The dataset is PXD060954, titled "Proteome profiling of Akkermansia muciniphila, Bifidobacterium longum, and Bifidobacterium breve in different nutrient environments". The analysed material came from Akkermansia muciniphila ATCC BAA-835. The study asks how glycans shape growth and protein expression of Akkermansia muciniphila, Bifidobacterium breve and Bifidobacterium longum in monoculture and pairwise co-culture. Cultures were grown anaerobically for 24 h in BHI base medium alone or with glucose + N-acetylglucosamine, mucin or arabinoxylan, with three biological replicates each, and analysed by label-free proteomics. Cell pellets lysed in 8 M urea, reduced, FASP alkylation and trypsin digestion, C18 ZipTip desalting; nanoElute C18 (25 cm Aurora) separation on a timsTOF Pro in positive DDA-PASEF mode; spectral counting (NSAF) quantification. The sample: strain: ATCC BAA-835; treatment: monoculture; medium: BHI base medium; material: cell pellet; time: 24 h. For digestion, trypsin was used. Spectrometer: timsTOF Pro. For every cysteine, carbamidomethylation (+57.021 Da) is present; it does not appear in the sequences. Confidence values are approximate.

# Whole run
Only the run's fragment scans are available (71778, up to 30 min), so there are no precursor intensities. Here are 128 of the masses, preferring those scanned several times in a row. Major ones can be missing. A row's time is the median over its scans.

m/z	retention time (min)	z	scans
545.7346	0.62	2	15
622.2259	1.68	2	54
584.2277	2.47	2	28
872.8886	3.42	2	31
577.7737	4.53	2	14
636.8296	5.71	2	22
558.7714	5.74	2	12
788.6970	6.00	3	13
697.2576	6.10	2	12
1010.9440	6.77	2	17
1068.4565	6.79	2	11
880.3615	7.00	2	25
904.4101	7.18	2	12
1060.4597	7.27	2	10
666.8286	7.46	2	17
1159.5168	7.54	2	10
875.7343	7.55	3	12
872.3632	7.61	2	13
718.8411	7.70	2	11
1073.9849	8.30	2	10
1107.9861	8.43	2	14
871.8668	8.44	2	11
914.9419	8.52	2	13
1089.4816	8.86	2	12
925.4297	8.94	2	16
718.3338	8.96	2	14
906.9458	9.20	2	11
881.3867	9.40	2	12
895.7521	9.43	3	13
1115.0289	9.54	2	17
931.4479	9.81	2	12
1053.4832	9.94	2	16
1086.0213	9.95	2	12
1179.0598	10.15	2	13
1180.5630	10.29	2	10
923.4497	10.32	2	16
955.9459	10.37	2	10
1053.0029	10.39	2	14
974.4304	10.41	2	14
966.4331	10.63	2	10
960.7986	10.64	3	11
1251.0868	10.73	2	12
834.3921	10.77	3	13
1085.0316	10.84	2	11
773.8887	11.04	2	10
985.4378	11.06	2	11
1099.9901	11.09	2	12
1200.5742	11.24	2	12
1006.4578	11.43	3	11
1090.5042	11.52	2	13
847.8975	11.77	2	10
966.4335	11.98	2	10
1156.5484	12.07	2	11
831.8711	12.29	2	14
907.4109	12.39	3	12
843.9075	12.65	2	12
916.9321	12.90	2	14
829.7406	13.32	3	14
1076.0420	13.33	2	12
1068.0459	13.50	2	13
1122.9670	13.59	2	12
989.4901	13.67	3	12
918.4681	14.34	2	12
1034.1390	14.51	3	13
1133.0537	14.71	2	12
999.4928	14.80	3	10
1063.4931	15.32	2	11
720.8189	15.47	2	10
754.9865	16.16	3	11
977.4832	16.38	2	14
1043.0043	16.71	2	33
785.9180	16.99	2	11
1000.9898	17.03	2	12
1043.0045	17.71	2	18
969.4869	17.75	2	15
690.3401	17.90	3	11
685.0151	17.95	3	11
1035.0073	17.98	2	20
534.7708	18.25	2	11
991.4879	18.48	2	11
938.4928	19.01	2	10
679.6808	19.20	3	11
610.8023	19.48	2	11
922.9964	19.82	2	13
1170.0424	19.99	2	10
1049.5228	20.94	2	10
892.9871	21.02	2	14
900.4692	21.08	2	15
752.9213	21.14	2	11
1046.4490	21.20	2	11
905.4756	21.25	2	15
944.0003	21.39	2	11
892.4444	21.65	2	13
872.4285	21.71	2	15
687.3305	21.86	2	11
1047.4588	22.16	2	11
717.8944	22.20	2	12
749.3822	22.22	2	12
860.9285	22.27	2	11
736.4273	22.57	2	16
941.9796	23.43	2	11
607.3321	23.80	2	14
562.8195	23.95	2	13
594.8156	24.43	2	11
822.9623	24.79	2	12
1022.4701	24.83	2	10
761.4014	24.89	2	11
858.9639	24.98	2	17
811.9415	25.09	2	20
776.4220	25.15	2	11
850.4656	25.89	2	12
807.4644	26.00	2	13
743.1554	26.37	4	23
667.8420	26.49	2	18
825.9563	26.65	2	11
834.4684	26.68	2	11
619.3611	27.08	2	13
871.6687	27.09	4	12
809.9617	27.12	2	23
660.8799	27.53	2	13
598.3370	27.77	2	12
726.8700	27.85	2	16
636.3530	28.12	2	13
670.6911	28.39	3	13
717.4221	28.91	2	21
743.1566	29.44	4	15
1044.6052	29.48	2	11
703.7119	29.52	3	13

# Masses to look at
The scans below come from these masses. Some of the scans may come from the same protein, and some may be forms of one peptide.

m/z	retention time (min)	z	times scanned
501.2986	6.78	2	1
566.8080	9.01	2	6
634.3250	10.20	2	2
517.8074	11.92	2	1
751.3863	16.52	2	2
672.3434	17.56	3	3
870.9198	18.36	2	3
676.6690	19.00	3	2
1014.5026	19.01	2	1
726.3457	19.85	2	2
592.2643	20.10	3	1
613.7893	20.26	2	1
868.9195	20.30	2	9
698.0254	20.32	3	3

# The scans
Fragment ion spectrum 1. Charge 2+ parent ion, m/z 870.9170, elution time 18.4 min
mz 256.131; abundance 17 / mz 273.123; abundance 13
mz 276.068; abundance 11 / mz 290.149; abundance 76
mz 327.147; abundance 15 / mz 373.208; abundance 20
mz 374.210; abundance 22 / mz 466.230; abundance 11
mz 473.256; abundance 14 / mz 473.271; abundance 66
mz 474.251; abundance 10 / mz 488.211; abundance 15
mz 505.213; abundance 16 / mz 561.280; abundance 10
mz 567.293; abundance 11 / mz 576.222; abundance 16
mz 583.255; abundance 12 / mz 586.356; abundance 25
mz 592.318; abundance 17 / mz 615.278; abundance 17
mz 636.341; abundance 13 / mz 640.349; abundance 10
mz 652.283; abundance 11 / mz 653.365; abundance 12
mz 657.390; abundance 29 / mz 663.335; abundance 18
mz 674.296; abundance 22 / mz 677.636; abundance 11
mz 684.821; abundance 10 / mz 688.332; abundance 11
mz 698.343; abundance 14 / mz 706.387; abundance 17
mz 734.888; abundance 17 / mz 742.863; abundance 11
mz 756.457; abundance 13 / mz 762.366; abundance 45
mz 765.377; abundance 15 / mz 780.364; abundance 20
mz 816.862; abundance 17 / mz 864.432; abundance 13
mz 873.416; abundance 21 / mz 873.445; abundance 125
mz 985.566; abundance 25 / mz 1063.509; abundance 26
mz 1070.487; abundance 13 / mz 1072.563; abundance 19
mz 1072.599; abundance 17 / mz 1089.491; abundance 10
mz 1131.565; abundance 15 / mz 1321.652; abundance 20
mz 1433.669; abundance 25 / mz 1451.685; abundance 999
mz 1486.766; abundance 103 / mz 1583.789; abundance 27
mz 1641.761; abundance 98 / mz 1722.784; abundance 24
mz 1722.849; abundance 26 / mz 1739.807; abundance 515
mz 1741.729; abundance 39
Marked peaks: 373.208 -> y3 | 474.251 -> y4 | 561.280 -> y5 | 1451.685 -> y13 | 1641.761 -> y14 | 290.149 -> b2 | 1433.669 -> y13-H2O
Possible peptides:
1) VW[+3.9949]PSFDEITTSTPEK - 40%

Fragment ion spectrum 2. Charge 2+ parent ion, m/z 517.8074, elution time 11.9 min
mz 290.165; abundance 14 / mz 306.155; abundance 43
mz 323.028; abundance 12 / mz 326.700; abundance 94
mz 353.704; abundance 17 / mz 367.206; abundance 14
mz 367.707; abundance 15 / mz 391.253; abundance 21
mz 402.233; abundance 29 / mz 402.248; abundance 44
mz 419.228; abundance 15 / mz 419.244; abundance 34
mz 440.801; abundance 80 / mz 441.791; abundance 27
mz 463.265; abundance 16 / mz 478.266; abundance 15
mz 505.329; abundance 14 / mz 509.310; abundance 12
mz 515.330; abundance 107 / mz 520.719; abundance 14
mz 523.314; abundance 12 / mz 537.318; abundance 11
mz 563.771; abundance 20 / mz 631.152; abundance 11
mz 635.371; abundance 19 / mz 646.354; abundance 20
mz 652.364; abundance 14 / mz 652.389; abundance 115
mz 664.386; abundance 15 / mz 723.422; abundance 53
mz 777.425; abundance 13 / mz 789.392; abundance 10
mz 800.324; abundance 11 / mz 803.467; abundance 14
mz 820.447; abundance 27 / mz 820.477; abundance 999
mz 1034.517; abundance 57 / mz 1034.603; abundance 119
Marked peaks: 402.248 -> y3 | 515.330 -> y4 | 652.389 -> y5 | 326.700 -> y5^2+ | 723.422 -> y6 | 820.477 -> y7 | 635.371 -> y5-NH3 | 353.704 -> y6-NH3^2+ | 803.467 -> y7-NH3 | 402.233 -> y7-NH3^2+ | 306.155 -> int PAH
Possible peptides:
1) TIPAHLINR - 99%

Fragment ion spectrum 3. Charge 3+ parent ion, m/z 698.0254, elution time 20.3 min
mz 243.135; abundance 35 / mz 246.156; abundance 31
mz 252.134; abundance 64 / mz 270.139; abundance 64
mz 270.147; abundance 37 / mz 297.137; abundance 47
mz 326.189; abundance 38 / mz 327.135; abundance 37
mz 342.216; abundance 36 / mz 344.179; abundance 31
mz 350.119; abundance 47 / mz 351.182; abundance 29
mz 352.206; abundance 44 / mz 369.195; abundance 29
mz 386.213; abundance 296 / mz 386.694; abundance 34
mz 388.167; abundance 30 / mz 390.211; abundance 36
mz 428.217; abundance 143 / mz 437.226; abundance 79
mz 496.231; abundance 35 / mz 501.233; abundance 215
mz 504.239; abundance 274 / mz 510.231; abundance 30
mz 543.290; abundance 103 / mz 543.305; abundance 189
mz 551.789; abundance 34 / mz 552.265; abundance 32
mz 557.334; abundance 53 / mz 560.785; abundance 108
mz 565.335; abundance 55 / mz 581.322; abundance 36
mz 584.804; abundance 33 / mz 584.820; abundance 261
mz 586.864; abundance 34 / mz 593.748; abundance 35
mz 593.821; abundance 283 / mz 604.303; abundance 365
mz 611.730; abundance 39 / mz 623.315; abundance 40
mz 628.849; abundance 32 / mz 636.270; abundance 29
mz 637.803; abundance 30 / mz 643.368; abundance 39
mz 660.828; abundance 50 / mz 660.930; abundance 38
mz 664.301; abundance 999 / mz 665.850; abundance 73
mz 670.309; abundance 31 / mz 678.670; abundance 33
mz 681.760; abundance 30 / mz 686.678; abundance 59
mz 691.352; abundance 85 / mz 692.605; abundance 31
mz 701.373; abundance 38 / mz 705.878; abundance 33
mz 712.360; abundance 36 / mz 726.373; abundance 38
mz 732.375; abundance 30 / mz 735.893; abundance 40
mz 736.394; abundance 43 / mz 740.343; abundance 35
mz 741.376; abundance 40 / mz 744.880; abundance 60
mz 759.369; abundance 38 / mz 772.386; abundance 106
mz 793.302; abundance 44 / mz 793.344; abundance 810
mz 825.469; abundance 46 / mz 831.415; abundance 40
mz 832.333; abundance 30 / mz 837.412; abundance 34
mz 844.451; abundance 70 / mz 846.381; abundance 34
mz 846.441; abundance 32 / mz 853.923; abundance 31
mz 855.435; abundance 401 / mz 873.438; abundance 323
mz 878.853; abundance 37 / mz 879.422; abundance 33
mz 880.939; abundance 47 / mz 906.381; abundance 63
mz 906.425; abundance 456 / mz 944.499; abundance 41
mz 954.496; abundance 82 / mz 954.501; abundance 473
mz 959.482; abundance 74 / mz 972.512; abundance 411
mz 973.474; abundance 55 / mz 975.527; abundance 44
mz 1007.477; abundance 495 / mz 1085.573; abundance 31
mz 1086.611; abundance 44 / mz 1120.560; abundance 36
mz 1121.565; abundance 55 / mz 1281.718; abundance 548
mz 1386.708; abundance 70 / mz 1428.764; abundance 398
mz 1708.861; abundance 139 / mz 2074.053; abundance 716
Marked peaks: 386.213 -> y3 | 501.233 -> y4 | 664.301 -> y5 | 793.344 -> y6 | 906.425 -> y7 | 1007.477 -> y8 | 504.239 -> y8^2+ | 1120.560 -> y9 | 560.785 -> y9^2+ | 660.828 -> y11^2+ | 744.880 -> y13^2+ | 390.211 -> b3 | 604.303 -> b5 | 701.373 -> b6 | 351.182 -> b6^2+ | 772.386 -> b7 | 386.694 -> b7^2+ | 873.438 -> b8 | 437.226 -> b8^2+ | 972.512 -> b9 | 1085.573 -> b10 | 543.305 -> b10^2+ | 593.821 -> b11^2+ | 1428.764 -> b13 | 853.923 -> b15^2+ | 959.482 -> b17^2+ | 369.195 -> y3-NH3 | 388.167 -> y6-H2O^2+ | 551.789 -> y9-H2O^2+ | 552.265 -> y9-NH3^2+ | 735.893 -> y13-H2O^2+ | 855.435 -> b8-H2O | 428.217 -> b8-H2O^2+ | 954.501 -> b9-H2O | 584.820 -> b11-H2O^2+ | 1281.718 -> b12-H2O | 705.878 -> b13-H2O^2+ | 344.179 -> int TIE | 736.394 -> y13-H2O^2+ iso1
Possible peptides:
1) NKFDVPATVLTIEYDPNR - 99%

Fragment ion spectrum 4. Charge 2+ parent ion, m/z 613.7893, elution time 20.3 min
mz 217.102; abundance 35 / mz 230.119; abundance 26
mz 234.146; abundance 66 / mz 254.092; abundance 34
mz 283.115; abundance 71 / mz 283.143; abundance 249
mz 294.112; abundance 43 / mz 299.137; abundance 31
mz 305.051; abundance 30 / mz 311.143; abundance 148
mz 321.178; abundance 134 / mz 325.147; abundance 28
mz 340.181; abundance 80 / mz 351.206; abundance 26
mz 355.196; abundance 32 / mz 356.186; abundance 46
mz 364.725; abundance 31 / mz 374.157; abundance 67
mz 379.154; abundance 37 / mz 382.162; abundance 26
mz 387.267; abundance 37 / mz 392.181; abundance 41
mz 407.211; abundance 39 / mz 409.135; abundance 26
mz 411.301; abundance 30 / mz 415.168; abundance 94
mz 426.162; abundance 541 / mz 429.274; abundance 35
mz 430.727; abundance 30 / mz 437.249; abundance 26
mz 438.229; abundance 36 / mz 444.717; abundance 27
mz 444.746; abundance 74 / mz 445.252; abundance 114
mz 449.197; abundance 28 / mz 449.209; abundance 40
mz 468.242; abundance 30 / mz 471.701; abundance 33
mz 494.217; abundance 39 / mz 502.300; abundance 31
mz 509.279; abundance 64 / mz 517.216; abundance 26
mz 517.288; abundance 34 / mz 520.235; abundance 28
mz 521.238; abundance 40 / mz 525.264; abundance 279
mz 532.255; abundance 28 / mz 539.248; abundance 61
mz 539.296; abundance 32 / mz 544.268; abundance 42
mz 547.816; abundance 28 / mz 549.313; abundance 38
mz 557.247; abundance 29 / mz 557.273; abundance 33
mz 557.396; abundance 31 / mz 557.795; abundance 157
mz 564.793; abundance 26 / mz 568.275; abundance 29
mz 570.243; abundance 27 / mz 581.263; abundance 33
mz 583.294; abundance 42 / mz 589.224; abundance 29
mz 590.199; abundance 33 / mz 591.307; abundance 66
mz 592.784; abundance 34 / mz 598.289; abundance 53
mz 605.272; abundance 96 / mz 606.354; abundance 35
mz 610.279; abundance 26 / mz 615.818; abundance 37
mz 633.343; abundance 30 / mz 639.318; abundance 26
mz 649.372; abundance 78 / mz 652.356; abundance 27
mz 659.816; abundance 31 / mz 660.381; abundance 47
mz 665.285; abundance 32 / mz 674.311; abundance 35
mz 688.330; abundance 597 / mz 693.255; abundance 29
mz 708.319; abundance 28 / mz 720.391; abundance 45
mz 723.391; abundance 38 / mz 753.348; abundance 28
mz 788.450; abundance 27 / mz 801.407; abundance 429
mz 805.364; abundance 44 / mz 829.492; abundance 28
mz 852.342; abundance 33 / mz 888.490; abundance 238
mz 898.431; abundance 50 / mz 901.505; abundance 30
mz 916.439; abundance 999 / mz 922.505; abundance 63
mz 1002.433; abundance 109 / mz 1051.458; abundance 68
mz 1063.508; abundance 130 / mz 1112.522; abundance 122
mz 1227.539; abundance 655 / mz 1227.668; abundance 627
Marked peaks: 234.146 -> y2 | 321.178 -> y3 | 468.242 -> y4 | 525.264 -> y5 | 688.330 -> y6 | 801.407 -> y7 | 916.439 -> y8 | 1063.508 -> y9 | 532.255 -> y9^2+ | 311.143 -> b2 | 426.162 -> b3 | 539.248 -> b4 | 898.431 -> y8-H2O | 521.238 -> b4-H2O | 283.143 -> a2 | 605.272 -> precursor-NH3^2+ | 392.181 -> int DLY
Possible peptides:
1) YFDLYGFSSK - 99%

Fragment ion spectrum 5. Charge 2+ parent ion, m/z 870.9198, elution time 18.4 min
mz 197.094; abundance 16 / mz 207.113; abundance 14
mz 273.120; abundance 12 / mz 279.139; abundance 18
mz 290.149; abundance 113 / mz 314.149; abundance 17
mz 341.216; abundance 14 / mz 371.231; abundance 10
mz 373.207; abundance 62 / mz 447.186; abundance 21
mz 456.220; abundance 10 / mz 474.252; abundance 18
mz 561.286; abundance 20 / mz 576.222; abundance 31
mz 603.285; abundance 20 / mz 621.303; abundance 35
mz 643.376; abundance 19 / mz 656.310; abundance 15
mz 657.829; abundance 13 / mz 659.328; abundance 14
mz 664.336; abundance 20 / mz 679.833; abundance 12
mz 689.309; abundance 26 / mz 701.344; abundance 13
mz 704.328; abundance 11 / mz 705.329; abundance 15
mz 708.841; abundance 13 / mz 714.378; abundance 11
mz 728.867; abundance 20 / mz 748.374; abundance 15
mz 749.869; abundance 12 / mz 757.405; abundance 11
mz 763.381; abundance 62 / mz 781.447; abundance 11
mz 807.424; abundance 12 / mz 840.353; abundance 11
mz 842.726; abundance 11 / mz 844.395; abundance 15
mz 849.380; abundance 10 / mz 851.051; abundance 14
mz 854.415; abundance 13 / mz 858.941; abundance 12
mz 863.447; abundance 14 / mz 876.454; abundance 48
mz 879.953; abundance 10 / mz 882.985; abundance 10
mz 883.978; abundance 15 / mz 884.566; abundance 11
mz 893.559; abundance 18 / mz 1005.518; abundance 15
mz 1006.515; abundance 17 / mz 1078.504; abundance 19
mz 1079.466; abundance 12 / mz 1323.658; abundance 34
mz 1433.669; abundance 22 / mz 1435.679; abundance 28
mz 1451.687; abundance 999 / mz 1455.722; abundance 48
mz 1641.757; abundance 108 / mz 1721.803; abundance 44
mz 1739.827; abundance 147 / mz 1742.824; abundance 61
Marked peaks: 373.207 -> y3 | 474.252 -> y4 | 561.286 -> y5 | 763.381 -> y7 | 1451.687 -> y13 | 1641.757 -> y14 | 290.149 -> b2 | 621.303 -> b5 | 1433.669 -> y13-H2O | 456.220 -> b4-H2O | 603.285 -> b5-H2O | 447.186 -> int PSFD | 689.309 -> int PSFDEI
Possible peptides:
1) VW[+3.9949]PSFDEITTSTPEK - 90%

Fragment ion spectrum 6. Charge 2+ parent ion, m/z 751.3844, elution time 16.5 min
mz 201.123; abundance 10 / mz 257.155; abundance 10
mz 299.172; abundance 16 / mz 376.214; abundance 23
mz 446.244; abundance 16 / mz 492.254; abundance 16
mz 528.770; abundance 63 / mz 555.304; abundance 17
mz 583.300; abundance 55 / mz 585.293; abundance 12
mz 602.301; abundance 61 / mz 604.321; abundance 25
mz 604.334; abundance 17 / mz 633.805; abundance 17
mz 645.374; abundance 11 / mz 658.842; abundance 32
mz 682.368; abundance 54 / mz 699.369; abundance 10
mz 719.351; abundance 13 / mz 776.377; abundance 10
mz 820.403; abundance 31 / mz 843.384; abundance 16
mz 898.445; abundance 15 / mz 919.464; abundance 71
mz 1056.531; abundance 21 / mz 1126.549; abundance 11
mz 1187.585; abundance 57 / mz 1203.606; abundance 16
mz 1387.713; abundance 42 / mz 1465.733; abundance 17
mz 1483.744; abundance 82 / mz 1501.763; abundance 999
Marked peaks: 376.214 -> y4 | 604.334 -> y6 | 719.351 -> y7 | 820.403 -> y8 | 919.464 -> y9 | 1056.531 -> y10 | 528.770 -> y10^2+ | 1203.606 -> y11 | 602.301 -> y11^2+ | 658.842 -> y12^2+ | 1387.713 -> y13 | 299.172 -> b3 | 446.244 -> b4 | 583.300 -> b5 | 682.368 -> b6 | 898.445 -> b8 | 1126.549 -> b10 | 201.123 -> y2-NH3 | 633.805 -> b12-H2O^2+ | 555.304 -> a5 | 1501.763 -> precursor
Possible peptides:
1) NALFHVTDLDGTAK - 99%

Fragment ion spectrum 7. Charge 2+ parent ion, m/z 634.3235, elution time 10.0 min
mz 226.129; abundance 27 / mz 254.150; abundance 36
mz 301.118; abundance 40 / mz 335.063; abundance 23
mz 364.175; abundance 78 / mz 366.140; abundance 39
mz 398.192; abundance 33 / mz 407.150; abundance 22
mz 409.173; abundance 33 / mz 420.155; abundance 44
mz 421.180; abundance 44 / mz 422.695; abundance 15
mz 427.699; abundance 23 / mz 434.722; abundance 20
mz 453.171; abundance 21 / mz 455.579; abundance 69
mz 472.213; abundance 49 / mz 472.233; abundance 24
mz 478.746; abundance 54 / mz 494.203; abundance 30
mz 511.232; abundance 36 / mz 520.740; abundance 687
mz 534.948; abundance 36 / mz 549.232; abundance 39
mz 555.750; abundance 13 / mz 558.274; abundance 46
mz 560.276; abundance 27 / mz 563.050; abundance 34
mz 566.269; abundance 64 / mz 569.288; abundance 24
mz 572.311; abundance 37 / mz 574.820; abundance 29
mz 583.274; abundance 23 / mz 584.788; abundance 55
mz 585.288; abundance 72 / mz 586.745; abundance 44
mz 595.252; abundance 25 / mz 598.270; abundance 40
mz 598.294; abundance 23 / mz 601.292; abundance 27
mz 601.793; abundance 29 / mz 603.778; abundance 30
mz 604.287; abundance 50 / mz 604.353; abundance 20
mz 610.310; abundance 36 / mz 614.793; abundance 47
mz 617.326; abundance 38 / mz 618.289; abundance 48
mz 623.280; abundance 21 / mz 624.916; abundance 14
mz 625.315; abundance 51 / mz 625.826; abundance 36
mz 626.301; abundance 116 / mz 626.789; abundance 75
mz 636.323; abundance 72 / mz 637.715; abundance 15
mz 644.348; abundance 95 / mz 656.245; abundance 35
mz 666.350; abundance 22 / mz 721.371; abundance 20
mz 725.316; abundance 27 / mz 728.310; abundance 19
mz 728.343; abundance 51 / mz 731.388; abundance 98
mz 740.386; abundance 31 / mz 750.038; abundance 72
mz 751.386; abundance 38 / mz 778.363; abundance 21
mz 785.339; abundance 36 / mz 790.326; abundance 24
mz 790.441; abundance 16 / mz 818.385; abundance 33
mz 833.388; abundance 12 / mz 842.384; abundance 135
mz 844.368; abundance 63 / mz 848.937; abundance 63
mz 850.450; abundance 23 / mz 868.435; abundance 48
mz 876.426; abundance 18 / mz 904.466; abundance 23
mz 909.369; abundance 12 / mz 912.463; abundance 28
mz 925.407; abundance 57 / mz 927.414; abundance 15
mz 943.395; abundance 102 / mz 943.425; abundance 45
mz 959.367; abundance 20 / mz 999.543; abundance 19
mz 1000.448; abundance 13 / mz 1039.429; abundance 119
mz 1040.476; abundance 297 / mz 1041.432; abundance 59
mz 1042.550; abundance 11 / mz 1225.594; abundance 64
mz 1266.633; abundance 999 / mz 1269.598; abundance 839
Marked peaks: 728.343 -> y5 | 842.384 -> y7 | 943.425 -> y8 | 472.213 -> y8^2+ | 1040.476 -> y9 | 520.740 -> y9^2+ | 584.788 -> y10^2+ | 850.450 -> b8 | 925.407 -> y8-H2O | 625.315 -> precursor-H2O^2+ | 623.280 -> int PTGGYF | 585.288 -> y10^2+ iso1
Possible peptides:
1) VKPTGGYFENR - 99%

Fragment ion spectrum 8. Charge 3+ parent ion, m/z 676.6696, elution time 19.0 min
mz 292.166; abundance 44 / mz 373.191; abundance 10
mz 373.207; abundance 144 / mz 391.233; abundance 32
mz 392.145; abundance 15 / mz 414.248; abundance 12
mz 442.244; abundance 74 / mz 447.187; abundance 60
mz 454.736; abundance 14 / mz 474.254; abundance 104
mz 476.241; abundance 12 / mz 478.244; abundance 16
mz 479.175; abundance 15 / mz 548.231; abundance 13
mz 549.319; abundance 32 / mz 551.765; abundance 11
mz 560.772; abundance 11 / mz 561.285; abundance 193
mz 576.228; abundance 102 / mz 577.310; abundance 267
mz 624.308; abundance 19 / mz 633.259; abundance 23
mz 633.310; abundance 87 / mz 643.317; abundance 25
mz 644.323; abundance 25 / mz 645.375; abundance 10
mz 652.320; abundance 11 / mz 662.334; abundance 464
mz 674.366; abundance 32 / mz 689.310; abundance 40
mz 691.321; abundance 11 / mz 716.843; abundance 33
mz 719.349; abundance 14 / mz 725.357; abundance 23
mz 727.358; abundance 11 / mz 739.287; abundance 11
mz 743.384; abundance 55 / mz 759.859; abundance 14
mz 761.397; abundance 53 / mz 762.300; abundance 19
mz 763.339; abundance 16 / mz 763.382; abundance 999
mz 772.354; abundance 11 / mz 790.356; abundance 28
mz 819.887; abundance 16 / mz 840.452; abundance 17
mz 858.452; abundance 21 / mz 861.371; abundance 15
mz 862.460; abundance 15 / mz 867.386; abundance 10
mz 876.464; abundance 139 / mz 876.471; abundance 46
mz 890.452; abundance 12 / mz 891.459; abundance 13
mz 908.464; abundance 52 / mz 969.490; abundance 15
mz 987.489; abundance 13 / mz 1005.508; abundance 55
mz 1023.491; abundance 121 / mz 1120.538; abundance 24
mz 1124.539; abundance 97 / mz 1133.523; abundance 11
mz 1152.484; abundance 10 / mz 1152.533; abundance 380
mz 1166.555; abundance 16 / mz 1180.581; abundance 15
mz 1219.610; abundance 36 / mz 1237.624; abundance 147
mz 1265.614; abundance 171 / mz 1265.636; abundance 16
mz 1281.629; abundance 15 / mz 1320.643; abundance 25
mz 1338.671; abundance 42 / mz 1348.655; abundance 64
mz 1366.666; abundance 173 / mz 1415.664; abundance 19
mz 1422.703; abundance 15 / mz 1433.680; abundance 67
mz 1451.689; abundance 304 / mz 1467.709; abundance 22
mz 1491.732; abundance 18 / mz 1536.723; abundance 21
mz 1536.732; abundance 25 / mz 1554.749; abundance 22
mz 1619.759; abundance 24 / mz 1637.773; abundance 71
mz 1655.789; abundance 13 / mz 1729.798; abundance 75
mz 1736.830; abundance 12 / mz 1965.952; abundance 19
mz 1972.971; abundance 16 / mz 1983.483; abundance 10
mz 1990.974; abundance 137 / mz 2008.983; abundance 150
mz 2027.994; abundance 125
Compared with scan 5, the neutral mass is about 287.16 Da heavier. Shared peaks include scan 5's y3, y4, y5, y7 and y13. Moved by the same mass: that scan's b2 to 577.310 (b4 here), b5 to 908.464 (b7 here).
Marked peaks: 373.207 -> y3 | 474.254 -> y4 | 561.285 -> y5 | 662.334 -> y6 | 763.382 -> y7 | 876.464 -> y8 | 1005.508 -> y9 | 1120.538 -> y10 | 560.772 -> y10^2+ | 1451.689 -> y13 | 1637.773 -> y14 | 1736.830 -> y15 | 292.166 -> b2 | 391.233 -> b3 | 577.310 -> b4 | 674.366 -> b5 | 761.397 -> b6 | 908.464 -> b7 | 454.736 -> b7^2+ | 1023.491 -> b8 | 1152.533 -> b9 | 1265.614 -> b10 | 633.310 -> b10^2+ | 1366.666 -> b11 | 1467.709 -> b12 | 1554.749 -> b13 | 1655.789 -> b14 | 644.323 -> y6-H2O | 373.191 -> y7-H2O^2+ | 858.452 -> y8-H2O | 987.489 -> y9-H2O | 551.765 -> y10-H2O^2+ | 1433.680 -> y13-H2O | 1619.759 -> y14-H2O | 743.384 -> b6-H2O | 890.452 -> b7-H2O | 624.308 -> b10-H2O^2+ | 1348.655 -> b11-H2O | 725.357 -> b12-H2O^2+ | 1536.732 -> b13-H2O | 819.887 -> b14-NH3^2+ | 549.319 -> a4 | 1124.539 -> a9 | 1237.624 -> a10 | 1338.671 -> a11 | 2027.994 -> precursor | 392.145 -> int FDE | 414.248 -> int KVW | 447.187 -> int PSFD | 479.175 -> int SFDE | 576.228 -> int PSFDE | 689.310 -> int PSFDEI | 891.459 -> b7-H2O iso1
Possible peptides:
1) YKVWPSFDEITTSTPEK - 98%

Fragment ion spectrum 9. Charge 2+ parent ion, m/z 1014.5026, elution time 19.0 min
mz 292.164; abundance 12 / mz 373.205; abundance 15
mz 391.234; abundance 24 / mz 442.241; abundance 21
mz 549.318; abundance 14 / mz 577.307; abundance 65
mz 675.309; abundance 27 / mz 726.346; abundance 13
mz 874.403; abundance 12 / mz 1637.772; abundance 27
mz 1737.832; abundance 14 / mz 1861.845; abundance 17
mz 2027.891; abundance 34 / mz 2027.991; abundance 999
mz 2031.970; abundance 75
The same neutral mass as scan 8, in a different charge state and at about the same time. Shared peaks include scan 8's b2, b3, b4, y3 and y14.
Marked peaks: 373.205 -> y3 | 726.346 -> y13^2+ | 1637.772 -> y14 | 292.164 -> b2 | 391.234 -> b3 | 577.307 -> b4 | 549.318 -> a4 | 2027.991 -> precursor
Possible peptides:
1) YKVWPSFDEITTSTPEK - 90%

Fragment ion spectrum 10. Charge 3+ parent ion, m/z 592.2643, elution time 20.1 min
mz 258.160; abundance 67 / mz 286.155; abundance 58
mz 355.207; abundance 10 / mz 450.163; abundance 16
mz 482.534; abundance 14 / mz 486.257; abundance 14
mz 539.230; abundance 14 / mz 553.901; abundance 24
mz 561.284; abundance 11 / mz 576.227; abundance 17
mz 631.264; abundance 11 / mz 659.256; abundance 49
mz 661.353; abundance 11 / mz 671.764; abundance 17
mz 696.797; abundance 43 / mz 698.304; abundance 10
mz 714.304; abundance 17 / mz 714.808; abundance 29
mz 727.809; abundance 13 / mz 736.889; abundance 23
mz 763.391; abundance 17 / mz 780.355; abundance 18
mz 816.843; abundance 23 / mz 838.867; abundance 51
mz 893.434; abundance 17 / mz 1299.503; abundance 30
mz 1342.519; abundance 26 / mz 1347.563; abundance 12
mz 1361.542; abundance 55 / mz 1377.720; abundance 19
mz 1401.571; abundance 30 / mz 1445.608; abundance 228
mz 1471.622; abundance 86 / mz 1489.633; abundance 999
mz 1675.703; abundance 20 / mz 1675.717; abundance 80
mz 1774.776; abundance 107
Marked peaks: 561.284 -> y5 | 763.391 -> y7 | 696.797 -> y12^2+ | 1489.633 -> y13 | 1675.717 -> y14 | 286.155 -> b2 | 1471.622 -> y13-H2O | 258.160 -> a2 | 1774.776 -> precursor
Possible peptides:
1) VWPSFDEITTSTPEK + a calcium ion in place of two protons (+37.947 Da) (site open) - 40%

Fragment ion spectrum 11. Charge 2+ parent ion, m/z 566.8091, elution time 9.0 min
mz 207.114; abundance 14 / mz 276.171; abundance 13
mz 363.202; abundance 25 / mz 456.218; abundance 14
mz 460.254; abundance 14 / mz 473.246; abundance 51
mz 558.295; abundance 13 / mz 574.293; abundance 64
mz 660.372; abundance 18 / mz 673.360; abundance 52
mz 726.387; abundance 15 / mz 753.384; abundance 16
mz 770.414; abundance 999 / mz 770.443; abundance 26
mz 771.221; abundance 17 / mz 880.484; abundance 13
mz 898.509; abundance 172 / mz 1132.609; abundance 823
Marked peaks: 473.246 -> y4 | 574.293 -> y5 | 673.360 -> y6 | 770.414 -> y7 | 898.509 -> y8 | 363.202 -> b3 | 460.254 -> b4 | 660.372 -> b6 | 456.218 -> y4-NH3 | 753.384 -> y7-NH3 | 207.114 -> a2 | 558.295 -> precursor-NH3^2+ | 1132.609 -> precursor | 276.171 -> int FK
Possible peptides:
1) SFKPVTPSNR - 99%

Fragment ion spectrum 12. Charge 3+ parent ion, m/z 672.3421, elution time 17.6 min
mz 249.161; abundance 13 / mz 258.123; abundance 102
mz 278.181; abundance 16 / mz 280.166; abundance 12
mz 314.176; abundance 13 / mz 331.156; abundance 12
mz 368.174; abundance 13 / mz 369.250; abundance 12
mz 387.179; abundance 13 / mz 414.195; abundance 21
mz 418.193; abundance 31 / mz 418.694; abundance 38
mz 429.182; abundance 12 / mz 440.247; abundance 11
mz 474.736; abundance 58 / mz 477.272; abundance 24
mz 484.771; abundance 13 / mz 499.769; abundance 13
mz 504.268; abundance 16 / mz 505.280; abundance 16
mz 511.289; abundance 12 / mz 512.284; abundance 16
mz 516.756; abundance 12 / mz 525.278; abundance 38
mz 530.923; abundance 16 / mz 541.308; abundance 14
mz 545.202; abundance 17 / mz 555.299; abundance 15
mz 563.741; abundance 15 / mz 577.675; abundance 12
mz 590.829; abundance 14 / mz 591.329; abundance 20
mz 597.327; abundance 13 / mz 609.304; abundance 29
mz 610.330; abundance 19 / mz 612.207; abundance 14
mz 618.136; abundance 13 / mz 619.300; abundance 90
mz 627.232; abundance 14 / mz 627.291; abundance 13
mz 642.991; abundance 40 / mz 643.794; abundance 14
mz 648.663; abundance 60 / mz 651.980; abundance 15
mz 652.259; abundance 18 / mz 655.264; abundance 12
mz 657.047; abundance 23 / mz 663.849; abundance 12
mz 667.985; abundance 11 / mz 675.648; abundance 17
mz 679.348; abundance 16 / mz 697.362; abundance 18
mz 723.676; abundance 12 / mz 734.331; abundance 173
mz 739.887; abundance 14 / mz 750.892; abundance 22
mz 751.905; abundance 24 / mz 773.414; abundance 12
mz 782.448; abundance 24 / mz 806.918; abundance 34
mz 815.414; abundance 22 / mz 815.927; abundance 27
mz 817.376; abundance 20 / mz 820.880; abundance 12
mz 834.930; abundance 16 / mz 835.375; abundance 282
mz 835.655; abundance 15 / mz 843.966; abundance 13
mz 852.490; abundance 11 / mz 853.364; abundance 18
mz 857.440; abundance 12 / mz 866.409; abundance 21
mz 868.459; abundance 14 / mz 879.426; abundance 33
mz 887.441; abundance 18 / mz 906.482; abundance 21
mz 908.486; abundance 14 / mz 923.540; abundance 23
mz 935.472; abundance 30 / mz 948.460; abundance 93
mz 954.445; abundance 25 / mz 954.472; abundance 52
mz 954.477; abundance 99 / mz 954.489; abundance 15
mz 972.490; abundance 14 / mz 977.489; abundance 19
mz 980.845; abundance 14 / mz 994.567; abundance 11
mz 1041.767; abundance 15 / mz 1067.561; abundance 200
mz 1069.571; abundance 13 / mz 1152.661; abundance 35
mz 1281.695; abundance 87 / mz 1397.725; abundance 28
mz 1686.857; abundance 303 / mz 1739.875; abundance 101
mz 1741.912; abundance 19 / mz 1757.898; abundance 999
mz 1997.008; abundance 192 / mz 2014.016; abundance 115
Marked peaks: 504.268 -> y4 | 619.300 -> y5 | 734.331 -> y6 | 835.375 -> y7 | 418.193 -> y7^2+ | 948.460 -> y8 | 474.736 -> y8^2+ | 750.892 -> y13^2+ | 815.414 -> y14^2+ | 1686.857 -> y15 | 1757.898 -> y16 | 972.490 -> y17^2+ | 648.663 -> y17^3+ | 258.123 -> b2 | 954.477 -> b9 | 1067.561 -> b10 | 590.829 -> b11^2+ | 1281.695 -> b12 | 817.376 -> y7-H2O | 663.849 -> y12-H2O^2+ | 806.918 -> y14-NH3^2+ | 834.930 -> y15-H2O^2+ | 1739.875 -> y16-H2O | 368.174 -> b4-H2O | 525.278 -> b10-H2O^2+ | 591.329 -> b11^2+ iso1
Possible peptides:
1) AWAGERPVSILTDDETVR - 99%

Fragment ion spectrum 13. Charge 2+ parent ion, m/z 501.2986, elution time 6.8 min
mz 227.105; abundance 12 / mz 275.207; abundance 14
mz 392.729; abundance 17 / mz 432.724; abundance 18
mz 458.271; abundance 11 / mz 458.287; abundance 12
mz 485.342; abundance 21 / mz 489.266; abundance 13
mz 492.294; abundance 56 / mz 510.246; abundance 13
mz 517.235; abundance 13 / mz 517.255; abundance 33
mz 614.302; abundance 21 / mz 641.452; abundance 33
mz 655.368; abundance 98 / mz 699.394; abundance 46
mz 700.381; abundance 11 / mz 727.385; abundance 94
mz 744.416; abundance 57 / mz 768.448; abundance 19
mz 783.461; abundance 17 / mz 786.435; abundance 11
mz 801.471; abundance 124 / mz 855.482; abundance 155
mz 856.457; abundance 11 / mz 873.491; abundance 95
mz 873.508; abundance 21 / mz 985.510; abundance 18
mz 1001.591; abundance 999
Marked peaks: 275.207 -> y2 | 485.342 -> y4 | 641.452 -> y5 | 801.471 -> y6 | 517.255 -> b4 | 614.302 -> b5 | 727.385 -> b6 | 855.482 -> b7 | 392.729 -> y6-NH3^2+ | 699.394 -> a6 | 492.294 -> precursor-H2O^2+ | 1001.591 -> precursor
Possible peptides:
1) SLCRPLKK - 99%

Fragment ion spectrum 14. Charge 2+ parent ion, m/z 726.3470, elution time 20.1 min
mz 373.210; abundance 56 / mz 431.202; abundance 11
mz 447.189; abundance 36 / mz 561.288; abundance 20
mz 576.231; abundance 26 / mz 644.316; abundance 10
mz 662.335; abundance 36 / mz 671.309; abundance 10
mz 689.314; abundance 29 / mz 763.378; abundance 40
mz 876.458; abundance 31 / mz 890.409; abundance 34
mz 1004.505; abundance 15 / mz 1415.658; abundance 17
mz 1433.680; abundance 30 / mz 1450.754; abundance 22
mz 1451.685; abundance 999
Against scan 8, this peptide measures about 576.31 Da lighter. Recurring here: that scan's y3, y5, y6, y7 and y8. Moved by the same mass: scan 8's b8 to 447.189 (b4 here), b9 to 576.231 (b5 here), b10 to 689.314 (b6 here).
Marked peaks: 373.210 -> y3 | 561.288 -> y5 | 662.335 -> y6 | 763.378 -> y7 | 876.458 -> y8 | 447.189 -> b4 | 576.231 -> b5 | 689.314 -> b6 | 671.309 -> b6-H2O | 1451.685 -> precursor
Possible peptides:
1) PSFDEITTSTPEK - 99%

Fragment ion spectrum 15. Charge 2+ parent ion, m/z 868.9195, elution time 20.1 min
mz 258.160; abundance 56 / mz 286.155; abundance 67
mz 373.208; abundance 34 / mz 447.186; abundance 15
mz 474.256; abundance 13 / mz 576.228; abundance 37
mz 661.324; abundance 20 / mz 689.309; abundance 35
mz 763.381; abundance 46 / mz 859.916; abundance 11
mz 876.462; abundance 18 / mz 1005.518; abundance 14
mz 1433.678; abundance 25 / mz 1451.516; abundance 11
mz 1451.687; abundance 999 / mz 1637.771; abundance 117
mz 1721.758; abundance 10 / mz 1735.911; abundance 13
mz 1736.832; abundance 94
Against scan 5, this peptide measures about 4.00 Da lighter. The peaks in common include that scan's y3, y4, y7 and y13. Shifted by that mass: that scan's b2 to 286.155, y14 to 1637.771.
Marked peaks: 373.208 -> y3 | 474.256 -> y4 | 763.381 -> y7 | 876.462 -> y8 | 1005.518 -> y9 | 1451.687 -> y13 | 1637.771 -> y14 | 286.155 -> b2 | 1433.678 -> y13-H2O | 258.160 -> a2 | 859.916 -> precursor-H2O^2+ | 1736.832 -> precursor | 447.186 -> int PSFD | 576.228 -> int PSFDE | 689.309 -> int PSFDEI
Possible peptides:
1) VWPSFDEITTSTPEK - 99%

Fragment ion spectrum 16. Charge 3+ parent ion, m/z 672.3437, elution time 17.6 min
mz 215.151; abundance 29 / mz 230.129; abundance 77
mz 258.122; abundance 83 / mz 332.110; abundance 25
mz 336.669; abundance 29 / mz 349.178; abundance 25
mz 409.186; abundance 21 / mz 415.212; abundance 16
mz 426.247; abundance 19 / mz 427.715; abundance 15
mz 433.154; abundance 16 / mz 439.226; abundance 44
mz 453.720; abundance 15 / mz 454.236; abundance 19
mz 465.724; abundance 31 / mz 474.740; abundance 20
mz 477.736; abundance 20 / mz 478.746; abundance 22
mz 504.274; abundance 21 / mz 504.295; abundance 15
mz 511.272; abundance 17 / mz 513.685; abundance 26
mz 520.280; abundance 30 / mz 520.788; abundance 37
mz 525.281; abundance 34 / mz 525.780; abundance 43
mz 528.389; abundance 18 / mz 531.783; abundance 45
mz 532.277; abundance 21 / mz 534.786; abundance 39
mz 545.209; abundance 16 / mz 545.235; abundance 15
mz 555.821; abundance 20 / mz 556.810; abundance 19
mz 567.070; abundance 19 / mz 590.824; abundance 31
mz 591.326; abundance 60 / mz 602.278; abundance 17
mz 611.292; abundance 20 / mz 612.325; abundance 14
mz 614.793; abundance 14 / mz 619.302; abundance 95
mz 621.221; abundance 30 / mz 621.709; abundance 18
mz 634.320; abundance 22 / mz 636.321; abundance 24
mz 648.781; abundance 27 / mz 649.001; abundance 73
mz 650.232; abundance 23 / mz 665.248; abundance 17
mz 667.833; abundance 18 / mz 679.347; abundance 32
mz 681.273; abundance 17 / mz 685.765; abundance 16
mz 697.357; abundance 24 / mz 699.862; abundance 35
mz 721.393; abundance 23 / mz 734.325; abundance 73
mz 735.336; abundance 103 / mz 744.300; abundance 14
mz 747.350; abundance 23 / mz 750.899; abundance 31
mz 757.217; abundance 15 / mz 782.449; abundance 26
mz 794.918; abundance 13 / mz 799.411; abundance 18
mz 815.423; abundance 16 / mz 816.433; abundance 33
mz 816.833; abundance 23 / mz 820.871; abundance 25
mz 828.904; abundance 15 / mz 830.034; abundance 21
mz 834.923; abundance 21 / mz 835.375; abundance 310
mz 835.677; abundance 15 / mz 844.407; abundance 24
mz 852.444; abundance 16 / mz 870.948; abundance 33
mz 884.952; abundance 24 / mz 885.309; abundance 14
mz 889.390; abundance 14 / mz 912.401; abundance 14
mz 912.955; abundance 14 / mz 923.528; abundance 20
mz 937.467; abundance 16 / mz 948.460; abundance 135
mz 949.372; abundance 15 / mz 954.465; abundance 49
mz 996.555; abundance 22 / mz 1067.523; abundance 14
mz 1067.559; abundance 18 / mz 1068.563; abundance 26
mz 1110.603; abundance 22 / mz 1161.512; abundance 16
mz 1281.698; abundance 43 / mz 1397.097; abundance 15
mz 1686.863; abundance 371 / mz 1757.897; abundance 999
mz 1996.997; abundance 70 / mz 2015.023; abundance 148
The same precursor as scan 12 and at about the same time. The peaks in common include scan 12's y6, y7, y8, y8^2+, y13^2+, y14^2+, y15 and y16.
Marked peaks: 504.274 -> y4 | 619.302 -> y5 | 734.325 -> y6 | 835.375 -> y7 | 948.460 -> y8 | 474.740 -> y8^2+ | 750.899 -> y13^2+ | 815.423 -> y14^2+ | 1686.863 -> y15 | 1757.897 -> y16 | 258.122 -> b2 | 954.465 -> b9 | 477.736 -> b9^2+ | 1067.559 -> b10 | 590.824 -> b11^2+ | 1281.698 -> b12 | 602.278 -> y5-NH3 | 409.186 -> y7-H2O^2+ | 465.724 -> y8-H2O^2+ | 834.923 -> y15-H2O^2+ | 870.948 -> y16-NH3^2+ | 525.281 -> b10-H2O^2+ | 230.129 -> a2 | 2015.023 -> precursor | 332.110 -> int TDD | 525.780 -> b10-H2O^2+ iso1
Possible peptides:
1) AWAGERPVSILTDDETVR - 99%

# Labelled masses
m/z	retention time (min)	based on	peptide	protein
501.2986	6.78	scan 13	SLCRPLKK	rplB
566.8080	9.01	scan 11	SFKPVTPSNR	rplB
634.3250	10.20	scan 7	VKPTGGYFENR	Peptidoglycan glycosyltransferase (B2UPL2)
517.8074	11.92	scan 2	TIPAHLINR	biotin--[biotin carboxyl-carrier protein] ligase (B2UMA0)
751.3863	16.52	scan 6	NALFHVTDLDGTAK	Peptidoglycan glycosyltransferase (B2UPL2)
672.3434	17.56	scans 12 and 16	AWAGERPVSILTDDETVR	biotin--[biotin carboxyl-carrier protein] ligase (B2UMA0)
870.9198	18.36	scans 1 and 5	VW[+3.9949]PSFDEITTSTPEK	rplB
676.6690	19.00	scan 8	YKVWPSFDEITTSTPEK	rplB
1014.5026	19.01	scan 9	YKVWPSFDEITTSTPEK	rplB
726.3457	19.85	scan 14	PSFDEITTSTPEK	rplB
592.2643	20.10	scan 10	VWPSFDEITTSTPEK, carrying a calcium ion in place of two protons (+37.947 Da) at an undetermined site (only a guess)	rplB, if the peptide is right
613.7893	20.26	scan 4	YFDLYGFSSK	Peptidoglycan glycosyltransferase (B2UPL2)
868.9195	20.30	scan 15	VWPSFDEITTSTPEK	rplB
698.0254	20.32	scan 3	NKFDVPATVLTIEYDPNR	rplB

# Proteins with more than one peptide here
- Scans 2, 12 and 16: 2 peptides of biotin--[biotin carboxyl-carrier protein] ligase (Amuc_0205, B2UMA0). These scans cover residues 207-224 and 247-255 of its 259 residues.
- Scans 3, 5, 8, 9, 11, 13, 14 and 15: 6 peptides of Large ribosomal subunit protein uL2 (rplB, B2UMT7). These scans cover residues 5-39 and 70-87 of its 278 residues. Scans 1 and 10 may belong here too.
- Scans 4, 6 and 7: 3 peptides of Peptidoglycan glycosyltransferase (Amuc_0652, B2UPL2). These scans cover residues 476-485, 574-587 and 606-616 of its 699 residues.